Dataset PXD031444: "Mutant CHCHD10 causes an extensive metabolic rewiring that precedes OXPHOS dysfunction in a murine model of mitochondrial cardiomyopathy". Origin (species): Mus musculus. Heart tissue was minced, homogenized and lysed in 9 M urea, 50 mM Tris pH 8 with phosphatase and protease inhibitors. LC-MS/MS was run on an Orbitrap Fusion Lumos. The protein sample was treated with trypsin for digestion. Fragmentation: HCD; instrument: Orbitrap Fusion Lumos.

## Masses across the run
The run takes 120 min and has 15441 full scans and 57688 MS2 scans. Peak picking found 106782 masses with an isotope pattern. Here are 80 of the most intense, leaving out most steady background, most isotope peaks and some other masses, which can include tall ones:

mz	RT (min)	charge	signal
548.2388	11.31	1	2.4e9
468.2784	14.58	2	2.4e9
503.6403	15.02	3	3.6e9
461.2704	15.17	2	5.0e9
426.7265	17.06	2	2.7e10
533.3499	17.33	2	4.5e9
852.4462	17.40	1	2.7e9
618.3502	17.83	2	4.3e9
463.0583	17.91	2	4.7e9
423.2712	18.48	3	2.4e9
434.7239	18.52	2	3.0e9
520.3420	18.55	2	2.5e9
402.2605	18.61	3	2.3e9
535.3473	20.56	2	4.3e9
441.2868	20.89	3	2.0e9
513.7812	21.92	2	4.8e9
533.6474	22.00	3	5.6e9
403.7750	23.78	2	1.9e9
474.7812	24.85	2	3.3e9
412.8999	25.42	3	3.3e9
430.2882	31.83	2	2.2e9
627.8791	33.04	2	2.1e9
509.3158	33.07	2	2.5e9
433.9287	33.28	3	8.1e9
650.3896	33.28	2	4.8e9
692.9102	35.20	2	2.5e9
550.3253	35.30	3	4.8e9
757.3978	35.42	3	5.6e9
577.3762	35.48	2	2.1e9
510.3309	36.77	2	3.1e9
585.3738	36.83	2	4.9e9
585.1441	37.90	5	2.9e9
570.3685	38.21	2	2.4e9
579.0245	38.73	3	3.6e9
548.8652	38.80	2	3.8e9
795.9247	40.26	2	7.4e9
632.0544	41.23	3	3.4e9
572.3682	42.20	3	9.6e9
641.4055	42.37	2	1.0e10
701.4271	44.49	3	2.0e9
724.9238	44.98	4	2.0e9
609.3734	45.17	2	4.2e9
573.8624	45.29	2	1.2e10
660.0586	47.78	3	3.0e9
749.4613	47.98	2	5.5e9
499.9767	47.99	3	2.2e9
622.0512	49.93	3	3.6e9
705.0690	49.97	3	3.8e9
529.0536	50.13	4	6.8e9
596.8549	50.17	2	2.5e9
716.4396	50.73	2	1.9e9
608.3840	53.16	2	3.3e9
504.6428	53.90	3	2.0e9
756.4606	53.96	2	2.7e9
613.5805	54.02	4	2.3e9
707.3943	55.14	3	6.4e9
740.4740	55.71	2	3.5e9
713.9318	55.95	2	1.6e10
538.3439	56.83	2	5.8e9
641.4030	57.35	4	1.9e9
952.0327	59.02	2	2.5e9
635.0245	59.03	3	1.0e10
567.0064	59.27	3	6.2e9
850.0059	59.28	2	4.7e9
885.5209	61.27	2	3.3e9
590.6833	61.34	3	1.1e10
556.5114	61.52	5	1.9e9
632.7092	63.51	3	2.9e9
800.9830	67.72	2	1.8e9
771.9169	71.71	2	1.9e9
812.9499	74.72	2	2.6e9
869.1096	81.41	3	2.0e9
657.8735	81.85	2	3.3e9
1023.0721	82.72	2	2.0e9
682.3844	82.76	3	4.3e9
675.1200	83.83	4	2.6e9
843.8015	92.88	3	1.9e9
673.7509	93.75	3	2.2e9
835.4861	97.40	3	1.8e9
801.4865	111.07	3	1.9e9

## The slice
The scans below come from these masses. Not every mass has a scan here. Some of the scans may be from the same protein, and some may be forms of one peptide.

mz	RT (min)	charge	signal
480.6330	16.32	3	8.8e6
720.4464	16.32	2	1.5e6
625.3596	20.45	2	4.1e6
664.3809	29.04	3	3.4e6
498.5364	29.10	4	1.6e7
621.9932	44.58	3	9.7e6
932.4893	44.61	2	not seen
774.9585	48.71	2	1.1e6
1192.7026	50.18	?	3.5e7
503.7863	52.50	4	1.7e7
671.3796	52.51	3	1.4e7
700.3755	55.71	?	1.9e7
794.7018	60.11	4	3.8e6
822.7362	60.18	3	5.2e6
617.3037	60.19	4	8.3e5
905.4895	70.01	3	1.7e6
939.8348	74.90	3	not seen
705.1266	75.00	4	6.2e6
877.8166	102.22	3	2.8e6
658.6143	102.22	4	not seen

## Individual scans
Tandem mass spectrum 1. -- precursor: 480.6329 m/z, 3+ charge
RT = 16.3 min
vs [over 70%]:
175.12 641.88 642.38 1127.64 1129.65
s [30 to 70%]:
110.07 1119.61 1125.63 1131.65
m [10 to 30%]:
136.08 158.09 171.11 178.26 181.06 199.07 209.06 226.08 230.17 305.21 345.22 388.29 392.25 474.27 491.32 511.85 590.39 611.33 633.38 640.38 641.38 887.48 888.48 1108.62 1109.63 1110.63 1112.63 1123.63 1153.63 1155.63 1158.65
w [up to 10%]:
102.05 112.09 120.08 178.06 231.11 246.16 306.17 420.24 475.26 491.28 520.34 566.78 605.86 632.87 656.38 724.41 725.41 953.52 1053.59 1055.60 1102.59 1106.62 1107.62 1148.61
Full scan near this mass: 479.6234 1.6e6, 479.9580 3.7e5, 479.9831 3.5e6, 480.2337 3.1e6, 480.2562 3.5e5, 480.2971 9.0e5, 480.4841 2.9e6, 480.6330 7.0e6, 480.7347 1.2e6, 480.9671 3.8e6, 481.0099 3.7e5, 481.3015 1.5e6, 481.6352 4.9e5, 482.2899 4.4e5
Sequence: (tmtpro)-SVVK(tmtpro)QDR
Match confidence: very high
Explained peaks:
Imm-R-17: 112.09
y1-17: 158.09
y1: 175.12
intact tag: 305.21
b1: 392.25
b2: 491.32
b4^2: 511.85
b3: 590.39

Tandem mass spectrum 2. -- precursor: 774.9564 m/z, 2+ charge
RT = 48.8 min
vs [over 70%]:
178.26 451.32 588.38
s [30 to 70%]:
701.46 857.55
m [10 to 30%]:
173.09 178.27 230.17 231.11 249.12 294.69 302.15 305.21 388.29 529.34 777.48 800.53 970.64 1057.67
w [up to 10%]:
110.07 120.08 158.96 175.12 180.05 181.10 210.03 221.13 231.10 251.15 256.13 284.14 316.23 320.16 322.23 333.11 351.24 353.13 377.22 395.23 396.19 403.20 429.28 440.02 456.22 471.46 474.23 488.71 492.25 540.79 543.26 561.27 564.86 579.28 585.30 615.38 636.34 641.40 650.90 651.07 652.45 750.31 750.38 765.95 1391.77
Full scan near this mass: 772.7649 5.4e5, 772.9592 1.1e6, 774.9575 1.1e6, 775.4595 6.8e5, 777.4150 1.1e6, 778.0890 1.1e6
Sequence: FTATASLGVIHK(tmtpro)
Match confidence: very high
Explained peaks:
Imm-H: 110.07
Imm-F: 120.08
internal TA: 173.09
a2: 221.13
b2-18: 231.11
b2: 249.12
internal IH: 251.15
b3-18: 302.15
intact tag: 305.21
b3: 320.16
b4-18: 403.20
y1: 451.32
b5-18: 474.23
b5: 492.25
y7^2: 529.34
b6-18: 561.27
y8^2: 564.86
b6: 579.28
y2: 588.38
y9^2: 615.38
y10^2: 650.90
y3: 701.46
p-18^2: 765.95
y4: 800.53
y5: 857.55
y6: 970.64
y7: 1057.67

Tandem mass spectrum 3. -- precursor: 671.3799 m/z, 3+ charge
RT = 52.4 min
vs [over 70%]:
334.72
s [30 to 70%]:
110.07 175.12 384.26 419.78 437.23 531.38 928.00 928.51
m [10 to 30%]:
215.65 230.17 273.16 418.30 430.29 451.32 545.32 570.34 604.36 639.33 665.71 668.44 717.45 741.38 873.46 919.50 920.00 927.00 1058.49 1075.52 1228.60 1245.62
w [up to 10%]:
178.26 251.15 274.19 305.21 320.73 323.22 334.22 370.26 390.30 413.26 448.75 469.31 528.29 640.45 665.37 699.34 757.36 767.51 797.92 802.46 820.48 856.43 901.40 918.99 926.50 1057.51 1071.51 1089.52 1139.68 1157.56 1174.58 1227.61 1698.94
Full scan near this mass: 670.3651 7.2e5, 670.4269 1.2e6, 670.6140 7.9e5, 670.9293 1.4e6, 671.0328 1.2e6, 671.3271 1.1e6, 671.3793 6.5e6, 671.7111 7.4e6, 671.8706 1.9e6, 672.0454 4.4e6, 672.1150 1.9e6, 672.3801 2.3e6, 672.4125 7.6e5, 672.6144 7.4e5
Sequence: (tmtpro)-LLHVAVSDVNDDVRR
Match confidence: very high
Explained peaks:
Imm-H: 110.07
y1: 175.12
y3^2: 215.65
internal LH: 251.15
y4^2: 273.16
intact tag: 305.21
b3^2: 334.72
b4^2: 384.26
a1: 390.30
y3-17: 413.26
b1: 418.30
b5^2: 419.78
y3: 430.29
y7^2: 437.23
b6^2: 469.31
y4-17: 528.29
b2: 531.38
y4: 545.32
b8^2: 570.34
a3: 640.45
p-18^3: 665.37
p-17^3: 665.71
b3: 668.44
y13^2: 741.38
y6-17: 757.36
b4: 767.51
y14^2: 797.92
y7-17: 856.43
y7: 873.46
b14^2: 919.50
b14^2 13C: 920.00
y9-18: 1057.51
y9-17: 1058.49
y9: 1075.52
b8: 1139.68
y10-17: 1157.56
y10: 1174.58
y11-18: 1227.61
y11-17: 1228.60
y11: 1245.62

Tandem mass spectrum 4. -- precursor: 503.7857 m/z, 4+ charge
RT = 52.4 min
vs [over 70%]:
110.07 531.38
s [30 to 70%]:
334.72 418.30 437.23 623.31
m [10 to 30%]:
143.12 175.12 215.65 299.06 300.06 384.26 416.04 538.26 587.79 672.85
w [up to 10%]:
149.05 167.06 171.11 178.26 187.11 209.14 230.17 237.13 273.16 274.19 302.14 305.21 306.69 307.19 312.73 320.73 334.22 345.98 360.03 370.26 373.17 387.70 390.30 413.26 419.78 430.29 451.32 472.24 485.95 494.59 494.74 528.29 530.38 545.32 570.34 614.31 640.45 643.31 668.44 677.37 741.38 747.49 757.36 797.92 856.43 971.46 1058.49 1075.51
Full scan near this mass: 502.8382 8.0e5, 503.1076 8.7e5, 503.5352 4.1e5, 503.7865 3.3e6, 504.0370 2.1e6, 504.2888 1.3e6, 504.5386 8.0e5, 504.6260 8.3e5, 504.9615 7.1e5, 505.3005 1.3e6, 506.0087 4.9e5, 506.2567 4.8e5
Same neutral mass as scan 3, in a different charge state and at about the same time. Recurring here: that scan's y3, y3^2, y4, y4^2, y7^2, y9, y13^2 and y14^2.
Sequence: (tmtpro)-LLHVAVSDVNDDVRR
Match confidence: very high
Explained peaks:
Imm-H: 110.07
internal VA-28: 143.12
internal VA: 171.11
y1: 175.12
internal VS: 187.11
internal HV-28: 209.14
y3^2: 215.65
internal HV: 237.13
y4^2: 273.16
internal VSD: 302.14
intact tag: 305.21
b3^2: 334.72
internal AVSD: 373.17
b4^2: 384.26
y6^2: 387.70
a1: 390.30
y3-17: 413.26
b1: 418.30
b5^2: 419.78
y3: 430.29
y7^2: 437.23
y13^3: 494.59
y8^2: 494.74
y4-17: 528.29
b2: 531.38
y9^2: 538.26
y4: 545.32
b8^2: 570.34
y10^2: 587.79
y11-18^2: 614.31
y11^2: 623.31
a3: 640.45
y5-17: 643.31
b3: 668.44
y12^2: 672.85
y13^2: 741.38
y6-17: 757.36
y14^2: 797.92
y7-17: 856.43
y8-17: 971.46
y9-17: 1058.49
y9: 1075.51

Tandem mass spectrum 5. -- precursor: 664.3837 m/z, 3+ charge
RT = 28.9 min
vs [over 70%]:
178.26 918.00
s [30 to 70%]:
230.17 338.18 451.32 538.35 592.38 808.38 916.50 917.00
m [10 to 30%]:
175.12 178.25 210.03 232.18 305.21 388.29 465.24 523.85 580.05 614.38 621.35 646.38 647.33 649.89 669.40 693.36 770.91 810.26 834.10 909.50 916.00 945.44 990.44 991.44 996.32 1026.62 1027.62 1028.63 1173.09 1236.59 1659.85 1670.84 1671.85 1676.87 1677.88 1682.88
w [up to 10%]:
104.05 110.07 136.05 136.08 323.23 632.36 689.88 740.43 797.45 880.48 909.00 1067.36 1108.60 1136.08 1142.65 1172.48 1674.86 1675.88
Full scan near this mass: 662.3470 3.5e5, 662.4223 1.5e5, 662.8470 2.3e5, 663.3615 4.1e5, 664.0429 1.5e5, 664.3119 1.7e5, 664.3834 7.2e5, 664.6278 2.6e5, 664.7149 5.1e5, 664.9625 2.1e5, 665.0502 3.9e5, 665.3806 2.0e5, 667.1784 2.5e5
Sequence: (tmtpro)-C(cam)LDDHK(tmtpro)YK(tmtpro)
Match confidence: high
Explained peaks:
Imm-H: 110.07
Imm-Y: 136.08
intact tag: 305.21
y1: 451.32
b1: 465.24
y3^2: 523.85
y4^2: 592.38
y2: 614.38
y5^2: 649.89
b3: 693.36
b7^2: 770.91
b4: 808.38
b5: 945.44

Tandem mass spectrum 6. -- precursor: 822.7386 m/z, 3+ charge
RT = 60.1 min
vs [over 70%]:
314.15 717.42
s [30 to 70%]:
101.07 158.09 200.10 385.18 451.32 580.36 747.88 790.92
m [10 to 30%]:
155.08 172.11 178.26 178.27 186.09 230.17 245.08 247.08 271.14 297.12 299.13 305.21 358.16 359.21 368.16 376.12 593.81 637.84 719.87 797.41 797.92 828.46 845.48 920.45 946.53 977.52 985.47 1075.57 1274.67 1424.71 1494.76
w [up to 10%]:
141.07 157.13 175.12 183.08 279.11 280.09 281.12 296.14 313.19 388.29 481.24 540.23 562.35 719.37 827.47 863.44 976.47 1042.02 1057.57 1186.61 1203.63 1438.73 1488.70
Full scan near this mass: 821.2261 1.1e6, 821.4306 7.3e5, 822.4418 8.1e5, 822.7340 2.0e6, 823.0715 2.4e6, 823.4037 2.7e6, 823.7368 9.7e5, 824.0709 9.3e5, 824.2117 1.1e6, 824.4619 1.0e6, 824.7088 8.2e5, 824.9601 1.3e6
Sequence: NAQAIEDMVGYAQETQHEK(tmtpro)
Match confidence: very high
Explained peaks:
Imm-Q: 101.07
a2: 158.09
internal AQ-28: 172.11
b2: 186.09
internal AQ: 200.10
internal ED: 245.08
internal DM: 247.08
internal AQA: 271.14
b3-18: 296.14
b3-17: 297.12
intact tag: 305.21
internal QAI: 313.19
b3: 314.15
internal IED: 358.16
y3^2: 359.21
b4-17: 368.16
internal EDM: 376.12
b4: 385.18
y1: 451.32
b5-17: 481.24
y2-18: 562.35
y2: 580.36
y7-17^2: 593.81
y8^2: 637.84
y3: 717.42
y9^2: 719.37
y9^2 13C: 719.87
y10^2: 747.88
y11^2: 797.41
y11^2 13C: 797.92
y4-18: 827.47
y4-17: 828.46
y4: 845.48
y13^2: 920.45
y5: 946.53
y6-18: 1057.57
y6: 1075.57
y7-17: 1186.61
y7: 1203.63
y8: 1274.67
y10: 1494.76

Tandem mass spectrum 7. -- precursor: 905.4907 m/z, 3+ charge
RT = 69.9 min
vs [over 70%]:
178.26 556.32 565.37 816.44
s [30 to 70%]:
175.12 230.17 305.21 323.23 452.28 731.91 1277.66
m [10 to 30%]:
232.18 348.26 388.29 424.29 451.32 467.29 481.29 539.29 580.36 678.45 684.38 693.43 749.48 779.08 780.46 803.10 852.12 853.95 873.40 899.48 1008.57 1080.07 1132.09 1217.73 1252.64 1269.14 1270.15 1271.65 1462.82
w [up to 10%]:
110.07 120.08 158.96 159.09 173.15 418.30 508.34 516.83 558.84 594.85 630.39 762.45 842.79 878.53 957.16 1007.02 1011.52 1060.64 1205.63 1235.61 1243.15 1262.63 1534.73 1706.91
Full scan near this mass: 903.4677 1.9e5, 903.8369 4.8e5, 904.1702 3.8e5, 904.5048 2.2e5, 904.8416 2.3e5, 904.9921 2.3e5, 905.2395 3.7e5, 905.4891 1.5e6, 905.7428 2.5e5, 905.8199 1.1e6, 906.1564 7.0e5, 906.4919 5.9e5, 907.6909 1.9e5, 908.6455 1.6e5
Sequence: (tmtpro)-FLQSLDEDNMTK(tmtpro)QPGNLR
Match confidence: very high
Explained peaks:
Imm-F: 120.08
y1: 175.12
intact tag: 305.21
a1: 424.29
b1: 452.28
y5-17: 539.29
y5: 556.32
y7^2: 558.84
b2: 565.37
y6: 684.38
b3: 693.43
y10^2: 731.91
b4-18: 762.45
b4: 780.46
y12^2: 853.95
p-18^3: 899.48
b6: 1008.57
y15^2: 1011.52
b13^2: 1080.07
y17^2: 1132.09
y8: 1217.73
b8-17: 1235.61
b8: 1252.64
y10: 1462.82

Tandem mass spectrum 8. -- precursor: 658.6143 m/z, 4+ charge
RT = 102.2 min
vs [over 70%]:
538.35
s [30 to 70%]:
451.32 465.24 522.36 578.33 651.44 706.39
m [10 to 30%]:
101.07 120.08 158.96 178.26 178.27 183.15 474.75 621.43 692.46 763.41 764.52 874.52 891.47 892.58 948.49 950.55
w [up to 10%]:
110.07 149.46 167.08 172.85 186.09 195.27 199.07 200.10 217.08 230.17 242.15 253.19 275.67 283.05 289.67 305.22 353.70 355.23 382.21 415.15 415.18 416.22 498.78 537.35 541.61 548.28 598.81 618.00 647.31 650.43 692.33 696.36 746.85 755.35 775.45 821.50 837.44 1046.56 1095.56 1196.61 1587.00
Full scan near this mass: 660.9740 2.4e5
Sequence: (tmtpro)-C(cam)LQGQGFTDSEVLQLLSK(tmtpro)
Match confidence: very high
Explained peaks:
Imm-Q: 101.07
Imm-F: 120.08
internal QG: 186.09
internal TD-18: 199.07
internal TD: 217.08
internal LQ: 242.15
intact tag: 305.22
internal LQL: 355.23
y1: 451.32
b1: 465.24
y2: 538.35
b2: 578.33
y3: 651.44
b3: 706.39
b4: 763.41
y4: 764.52
b5: 891.47
y5: 892.58
b6: 948.49
b7: 1095.56
b8: 1196.61

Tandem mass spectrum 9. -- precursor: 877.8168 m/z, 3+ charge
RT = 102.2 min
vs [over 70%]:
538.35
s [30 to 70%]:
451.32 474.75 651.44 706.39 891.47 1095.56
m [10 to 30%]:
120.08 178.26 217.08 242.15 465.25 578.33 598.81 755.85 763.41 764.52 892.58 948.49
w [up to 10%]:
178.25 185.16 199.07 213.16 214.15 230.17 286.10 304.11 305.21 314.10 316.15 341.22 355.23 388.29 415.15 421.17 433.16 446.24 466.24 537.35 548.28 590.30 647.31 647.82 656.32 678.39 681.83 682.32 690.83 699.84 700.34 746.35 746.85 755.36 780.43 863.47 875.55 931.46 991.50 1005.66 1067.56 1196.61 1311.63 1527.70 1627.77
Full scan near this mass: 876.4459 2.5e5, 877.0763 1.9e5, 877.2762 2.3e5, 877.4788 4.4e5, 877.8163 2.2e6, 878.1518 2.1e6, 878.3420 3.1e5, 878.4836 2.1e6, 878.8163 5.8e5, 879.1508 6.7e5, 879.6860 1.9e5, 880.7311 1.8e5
The same neutral mass as scan 8, in a different charge state and at about the same time. The peaks in common include scan 8's b6, b7, b8, y1, y2, y3, y4 and y5.
Sequence: (tmtpro)-C(cam)LQGQGFTDSEVLQLLSK(tmtpro)
Match confidence: very high
Explained peaks:
Imm-F: 120.08
internal VL-28: 185.16
internal TD-18: 199.07
internal VL: 213.16
internal LQ-28: 214.15
internal TD: 217.08
internal LQ: 242.15
internal TDS-18: 286.10
internal TDS: 304.11
intact tag: 305.21
internal SEV: 316.15
internal VLQ: 341.22
internal LQL: 355.23
internal GFTD: 421.17
internal TDSE: 433.16
y1: 451.32
b1: 465.25
y2: 538.35
b2: 578.33
y3: 651.44
a3: 678.39
b3: 706.39
b4: 763.41
y4: 764.52
a5: 863.47
y5-17: 875.55
b5: 891.47
y5: 892.58
b6-17: 931.46
b6: 948.49
y6: 1005.66
a7: 1067.56
b7: 1095.56
b8: 1196.61
b9: 1311.63
b11: 1527.70

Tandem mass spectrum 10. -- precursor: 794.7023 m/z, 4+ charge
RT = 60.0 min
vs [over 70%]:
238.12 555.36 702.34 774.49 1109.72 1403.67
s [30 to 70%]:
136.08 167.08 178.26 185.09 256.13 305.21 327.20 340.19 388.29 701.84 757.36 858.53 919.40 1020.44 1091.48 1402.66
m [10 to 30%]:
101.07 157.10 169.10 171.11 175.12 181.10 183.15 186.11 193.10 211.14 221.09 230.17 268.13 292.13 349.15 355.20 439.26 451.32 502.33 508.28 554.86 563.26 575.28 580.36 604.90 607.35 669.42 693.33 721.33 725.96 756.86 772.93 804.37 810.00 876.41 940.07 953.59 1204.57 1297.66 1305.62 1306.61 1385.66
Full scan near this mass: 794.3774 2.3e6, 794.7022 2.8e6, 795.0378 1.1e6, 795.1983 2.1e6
Sequence: SNC(cam)K(tmtpro)PSTFAYPAPLEVPK(tmtpro)EK(tmtpro)
Match confidence: high
Explained peaks:
Imm-Y: 136.08
intact tag: 305.21
internal PLE: 340.19
internal PLEV: 439.26
y1: 451.32
internal PAPLE: 508.28
y4^2: 555.36
y2: 580.36
y5^2: 604.90
internal PAPLEV: 607.35
y6^2: 669.42
y7^2: 725.96
y8^2: 774.49
y9^2: 810.00
y10^2: 858.53
y11^2: 940.07
y4: 1109.72
b9: 1297.66

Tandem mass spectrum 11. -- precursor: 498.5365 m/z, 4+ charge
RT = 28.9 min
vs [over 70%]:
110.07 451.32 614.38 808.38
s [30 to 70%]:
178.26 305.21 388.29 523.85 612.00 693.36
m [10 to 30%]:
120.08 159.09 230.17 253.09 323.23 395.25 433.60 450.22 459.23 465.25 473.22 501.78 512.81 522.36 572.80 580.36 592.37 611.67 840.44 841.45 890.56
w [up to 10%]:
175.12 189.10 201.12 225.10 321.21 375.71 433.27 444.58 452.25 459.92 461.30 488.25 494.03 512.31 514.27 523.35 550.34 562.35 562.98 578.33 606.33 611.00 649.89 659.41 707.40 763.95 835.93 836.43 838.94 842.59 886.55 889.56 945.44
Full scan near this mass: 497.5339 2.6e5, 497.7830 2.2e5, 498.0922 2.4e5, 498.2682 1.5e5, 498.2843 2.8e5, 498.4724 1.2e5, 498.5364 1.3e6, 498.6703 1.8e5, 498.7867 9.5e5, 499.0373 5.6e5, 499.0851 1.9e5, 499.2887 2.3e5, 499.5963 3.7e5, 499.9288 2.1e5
The same neutral mass as scan 5, in a different charge state and at about the same time. Recurring here: scan 5's b3, b4, b5, y1, y2, y3^2, y4^2 and y5^2.
Sequence: (tmtpro)-C(cam)LDDHK(tmtpro)YK(tmtpro)
Match confidence: very high
Explained peaks:
Imm-H: 110.07
internal DH-28: 225.10
internal DH: 253.09
intact tag: 305.21
y4^3: 395.25
y5^3: 433.60
y1: 451.32
b6^3: 459.92
b1: 465.25
b5^2: 473.22
p-18^4: 494.03
b7^3: 514.27
y3^2: 523.85
a2: 550.34
b2: 578.33
y4^2: 592.37
y2: 614.38
y5^2: 649.89
b3: 693.36
y6^2: 707.40
y7^2: 763.95
b4: 808.38
b5: 945.44

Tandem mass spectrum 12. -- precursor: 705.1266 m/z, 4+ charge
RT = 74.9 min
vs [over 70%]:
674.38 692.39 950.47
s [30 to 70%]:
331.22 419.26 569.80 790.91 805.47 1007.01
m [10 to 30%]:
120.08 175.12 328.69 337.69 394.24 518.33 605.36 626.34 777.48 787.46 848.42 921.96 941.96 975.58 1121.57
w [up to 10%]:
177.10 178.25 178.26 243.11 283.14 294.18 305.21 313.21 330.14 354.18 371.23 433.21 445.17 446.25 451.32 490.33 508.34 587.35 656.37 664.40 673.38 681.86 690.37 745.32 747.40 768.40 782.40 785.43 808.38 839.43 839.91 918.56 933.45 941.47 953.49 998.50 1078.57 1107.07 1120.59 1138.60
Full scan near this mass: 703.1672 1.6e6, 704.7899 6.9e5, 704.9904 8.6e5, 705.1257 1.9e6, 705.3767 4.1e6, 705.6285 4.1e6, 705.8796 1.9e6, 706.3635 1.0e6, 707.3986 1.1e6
Sequence: (tmtpro)-NVSSILGFDSNQLPANAPIEDRR
Match confidence: very high
Explained peaks:
Imm-F: 120.08
y1: 175.12
internal NQ: 243.11
internal PAN: 283.14
intact tag: 305.21
y2-18: 313.21
internal SNQ: 330.14
y2: 331.22
internal PANA: 354.18
b1: 419.26
internal LGFD: 433.21
internal DSNQ: 445.17
y3: 446.25
a2: 490.33
b2: 518.33
y10^2: 569.80
b3-18: 587.35
b3: 605.36
y11^2: 626.34
a4: 664.40
b4-18: 674.38
y12-17^2: 681.86
y12^2: 690.37
b4: 692.39
y13^2: 747.40
y6-17: 768.40
a5: 777.48
y14-17^2: 782.40
y6: 785.43
b5-18: 787.46
y14^2: 790.91
b5: 805.47
y7-17: 839.43
y15-17^2: 839.91
y15^2: 848.42
b6: 918.56
y16^2: 921.96
y17-18^2: 941.47
y17-17^2: 941.96
y17^2: 950.47
b7: 975.58
y18-17^2: 998.50
y18^2: 1007.01
y20^2: 1107.07
y10-18: 1120.59
y10-17: 1121.57
y10: 1138.60

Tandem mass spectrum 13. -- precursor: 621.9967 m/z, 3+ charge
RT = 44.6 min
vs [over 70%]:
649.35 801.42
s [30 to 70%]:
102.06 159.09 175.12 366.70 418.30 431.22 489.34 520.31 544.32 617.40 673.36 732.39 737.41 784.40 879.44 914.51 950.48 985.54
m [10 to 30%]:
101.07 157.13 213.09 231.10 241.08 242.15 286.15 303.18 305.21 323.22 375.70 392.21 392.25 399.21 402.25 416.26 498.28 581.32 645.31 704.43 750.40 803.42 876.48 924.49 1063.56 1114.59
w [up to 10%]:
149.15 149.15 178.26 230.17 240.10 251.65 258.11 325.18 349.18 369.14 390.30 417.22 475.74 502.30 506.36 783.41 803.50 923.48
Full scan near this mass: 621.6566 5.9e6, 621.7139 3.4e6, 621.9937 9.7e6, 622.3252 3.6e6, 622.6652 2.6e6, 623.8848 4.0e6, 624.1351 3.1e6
Sequence: (tmtpro)-SQETEALQEQLQR
Match confidence: very high
Explained peaks:
Imm-Q: 101.07
Imm-E: 102.06
y1: 175.12
internal ET-18: 213.09
internal ET: 231.10
internal QE-18: 240.10
internal LQ: 242.15
internal QE: 258.11
y2-17: 286.15
y2: 303.18
intact tag: 305.21
y6-18^2: 392.21
b1: 392.25
y3: 416.26
b2-18: 502.30
b2: 520.31
y4: 544.32
b3: 649.35
y5: 673.36
b4-18: 732.39
b4: 750.40
y6-18: 783.41
y6-17: 784.40
y6: 801.42
b5: 879.44
y7: 914.51
b6: 950.48
y8: 985.54
b7: 1063.56
y9: 1114.59

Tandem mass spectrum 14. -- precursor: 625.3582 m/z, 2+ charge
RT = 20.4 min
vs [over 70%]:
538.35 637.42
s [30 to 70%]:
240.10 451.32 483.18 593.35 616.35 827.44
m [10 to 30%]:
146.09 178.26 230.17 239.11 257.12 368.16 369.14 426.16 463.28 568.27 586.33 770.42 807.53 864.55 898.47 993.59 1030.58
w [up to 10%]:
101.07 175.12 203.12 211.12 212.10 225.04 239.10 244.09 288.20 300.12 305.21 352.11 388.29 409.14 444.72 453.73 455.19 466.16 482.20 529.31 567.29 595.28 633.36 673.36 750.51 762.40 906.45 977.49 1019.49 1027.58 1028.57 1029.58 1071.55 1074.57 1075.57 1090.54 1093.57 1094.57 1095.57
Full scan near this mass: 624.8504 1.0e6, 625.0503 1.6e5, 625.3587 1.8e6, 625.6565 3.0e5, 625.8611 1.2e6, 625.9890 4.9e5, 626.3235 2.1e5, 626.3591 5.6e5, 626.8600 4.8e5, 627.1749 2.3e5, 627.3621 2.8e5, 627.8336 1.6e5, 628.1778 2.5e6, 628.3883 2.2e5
Sequence: QQEGGIVSK(tmtpro)
Match confidence: very high
Explained peaks:
a1: 101.07
b2-18: 239.11
b2-17: 240.10
internal EGG: 244.09
b2: 257.12
intact tag: 305.21
b3-18: 368.16
b3-17: 369.14
b4-17: 426.16
y1: 451.32
b5-18: 482.20
b5-17: 483.18
y2: 538.35
b6-18: 595.28
p-18^2: 616.35
y3: 637.42
y4: 750.51
y5: 807.53
y6: 864.55
y7: 993.59

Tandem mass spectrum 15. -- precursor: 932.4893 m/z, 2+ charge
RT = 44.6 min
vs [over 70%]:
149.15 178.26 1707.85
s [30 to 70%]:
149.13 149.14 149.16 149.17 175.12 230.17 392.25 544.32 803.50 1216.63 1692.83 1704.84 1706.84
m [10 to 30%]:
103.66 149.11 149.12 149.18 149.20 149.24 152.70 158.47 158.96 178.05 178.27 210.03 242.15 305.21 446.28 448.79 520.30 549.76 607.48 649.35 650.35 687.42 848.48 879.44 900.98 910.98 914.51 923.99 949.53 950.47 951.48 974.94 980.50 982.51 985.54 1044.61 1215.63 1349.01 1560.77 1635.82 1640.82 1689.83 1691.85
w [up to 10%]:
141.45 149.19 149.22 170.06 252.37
The same neutral mass as scan 13, at another charge and at about the same time. Recurring here: scan 13's b1, b2, b3, b5, b6, y1, y4 and y8.
Sequence: (tmtpro)-SQETEALQEQLQR
Match confidence: very high
Explained peaks:
y1: 175.12
intact tag: 305.21
b1: 392.25
b2: 520.30
y4: 544.32
b3: 649.35
b5: 879.44
b6: 950.47
b6 13C: 951.48
y8: 985.54
y10: 1215.63

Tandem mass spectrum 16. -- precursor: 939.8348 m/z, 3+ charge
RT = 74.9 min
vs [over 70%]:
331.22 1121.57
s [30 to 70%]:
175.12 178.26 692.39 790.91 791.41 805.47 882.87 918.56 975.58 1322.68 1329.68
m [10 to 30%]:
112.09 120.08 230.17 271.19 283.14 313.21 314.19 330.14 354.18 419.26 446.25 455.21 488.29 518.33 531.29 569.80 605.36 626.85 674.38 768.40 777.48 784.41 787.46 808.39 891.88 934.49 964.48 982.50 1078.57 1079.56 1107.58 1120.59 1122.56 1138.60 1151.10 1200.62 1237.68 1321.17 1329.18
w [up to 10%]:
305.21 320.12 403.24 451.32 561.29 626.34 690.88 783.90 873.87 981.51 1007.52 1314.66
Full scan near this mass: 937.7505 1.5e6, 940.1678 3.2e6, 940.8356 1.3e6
Same neutral mass as scan 12, in a different charge state and at about the same time. Recurring here: scan 12's b7, y1, y2, y3, y10, y10^2, y11^2 and y14^2.
Sequence: (tmtpro)-NVSSILGFDSNQLPANAPIEDRR
Match confidence: very high
Explained peaks:
Imm-R-17: 112.09
Imm-F: 120.08
y1: 175.12
internal PAN: 283.14
intact tag: 305.21
y2-18: 313.21
y2-17: 314.19
internal GFD: 320.12
internal SNQ: 330.14
y2: 331.22
internal PANA: 354.18
b1: 419.26
y3: 446.25
internal PIED: 455.21
b2: 518.33
y10-17^2: 561.29
y10^2: 569.80
b3: 605.36
y11^2: 626.34
y11^2 13C: 626.85
b4-18: 674.38
b4: 692.39
y6-17: 768.40
a5: 777.48
b5-18: 787.46
y14^2: 790.91
y14^2 13C: 791.41
b5: 805.47
b6: 918.56
b7: 975.58
y10-18: 1120.59
y10-17: 1121.57
y10: 1138.60
b9: 1237.68

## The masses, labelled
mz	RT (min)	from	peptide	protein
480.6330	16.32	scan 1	(tmtpro)-SVVK(tmtpro)QDR	Pdp1
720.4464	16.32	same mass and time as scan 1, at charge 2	(tmtpro)-SVVK(tmtpro)QDR	Pdp1
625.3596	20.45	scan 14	QQEGGIVSK(tmtpro)	Hspb8
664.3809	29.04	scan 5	(tmtpro)-C(cam)LDDHK(tmtpro)YK(tmtpro)	Psmd1
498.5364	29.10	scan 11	(tmtpro)-C(cam)LDDHK(tmtpro)YK(tmtpro)	Psmd1
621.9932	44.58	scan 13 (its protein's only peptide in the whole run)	(tmtpro)-SQETEALQEQLQR	Rilp (rests on one peptide)
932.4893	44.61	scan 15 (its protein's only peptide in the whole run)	(tmtpro)-SQETEALQEQLQR	Rilp (rests on one peptide)
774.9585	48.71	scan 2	FTATASLGVIHK(tmtpro)	Psmd1
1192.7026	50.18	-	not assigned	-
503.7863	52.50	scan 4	(tmtpro)-LLHVAVSDVNDDVRR	Psmd1
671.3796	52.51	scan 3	(tmtpro)-LLHVAVSDVNDDVRR	Psmd1
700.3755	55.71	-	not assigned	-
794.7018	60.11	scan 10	SNC(cam)K(tmtpro)PSTFAYPAPLEVPK(tmtpro)EK(tmtpro)	Psmd1
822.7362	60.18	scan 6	NAQAIEDMVGYAQETQHEK(tmtpro)	Psmd1
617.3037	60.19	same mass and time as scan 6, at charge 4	NAQAIEDMVGYAQETQHEK(tmtpro)	Psmd1
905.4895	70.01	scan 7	(tmtpro)-FLQSLDEDNMTK(tmtpro)QPGNLR	Tnni3k
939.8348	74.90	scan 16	(tmtpro)-NVSSILGFDSNQLPANAPIEDRR	Pdp1
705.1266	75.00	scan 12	(tmtpro)-NVSSILGFDSNQLPANAPIEDRR	Pdp1
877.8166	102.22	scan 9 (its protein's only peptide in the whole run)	(tmtpro)-C(cam)LQGQGFTDSEVLQLLSK(tmtpro)	Mterf2 (rests on one peptide)
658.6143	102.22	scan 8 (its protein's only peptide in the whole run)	(tmtpro)-C(cam)LQGQGFTDSEVLQLLSK(tmtpro)	Mterf2 (rests on one peptide)

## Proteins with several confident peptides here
- Scans 1, 12 and 16: 2 peptides of [Pyruvate dehydrogenase [acetyl-transferring]]-phosphatase 1, mitochondrial (Pdp1, Q3UV70). These scans cover residues 105-127 and 336-342 of its 538 residues.
- Scans 2, 3, 4, 5, 6, 10 and 11: 5 peptides of 26S proteasome non-ATPase regulatory subunit 1 (Psmd1, Q3TXS7). These scans cover residues 141-148, 402-413, 525-543, 602-616 and 804-823 of its 953 residues.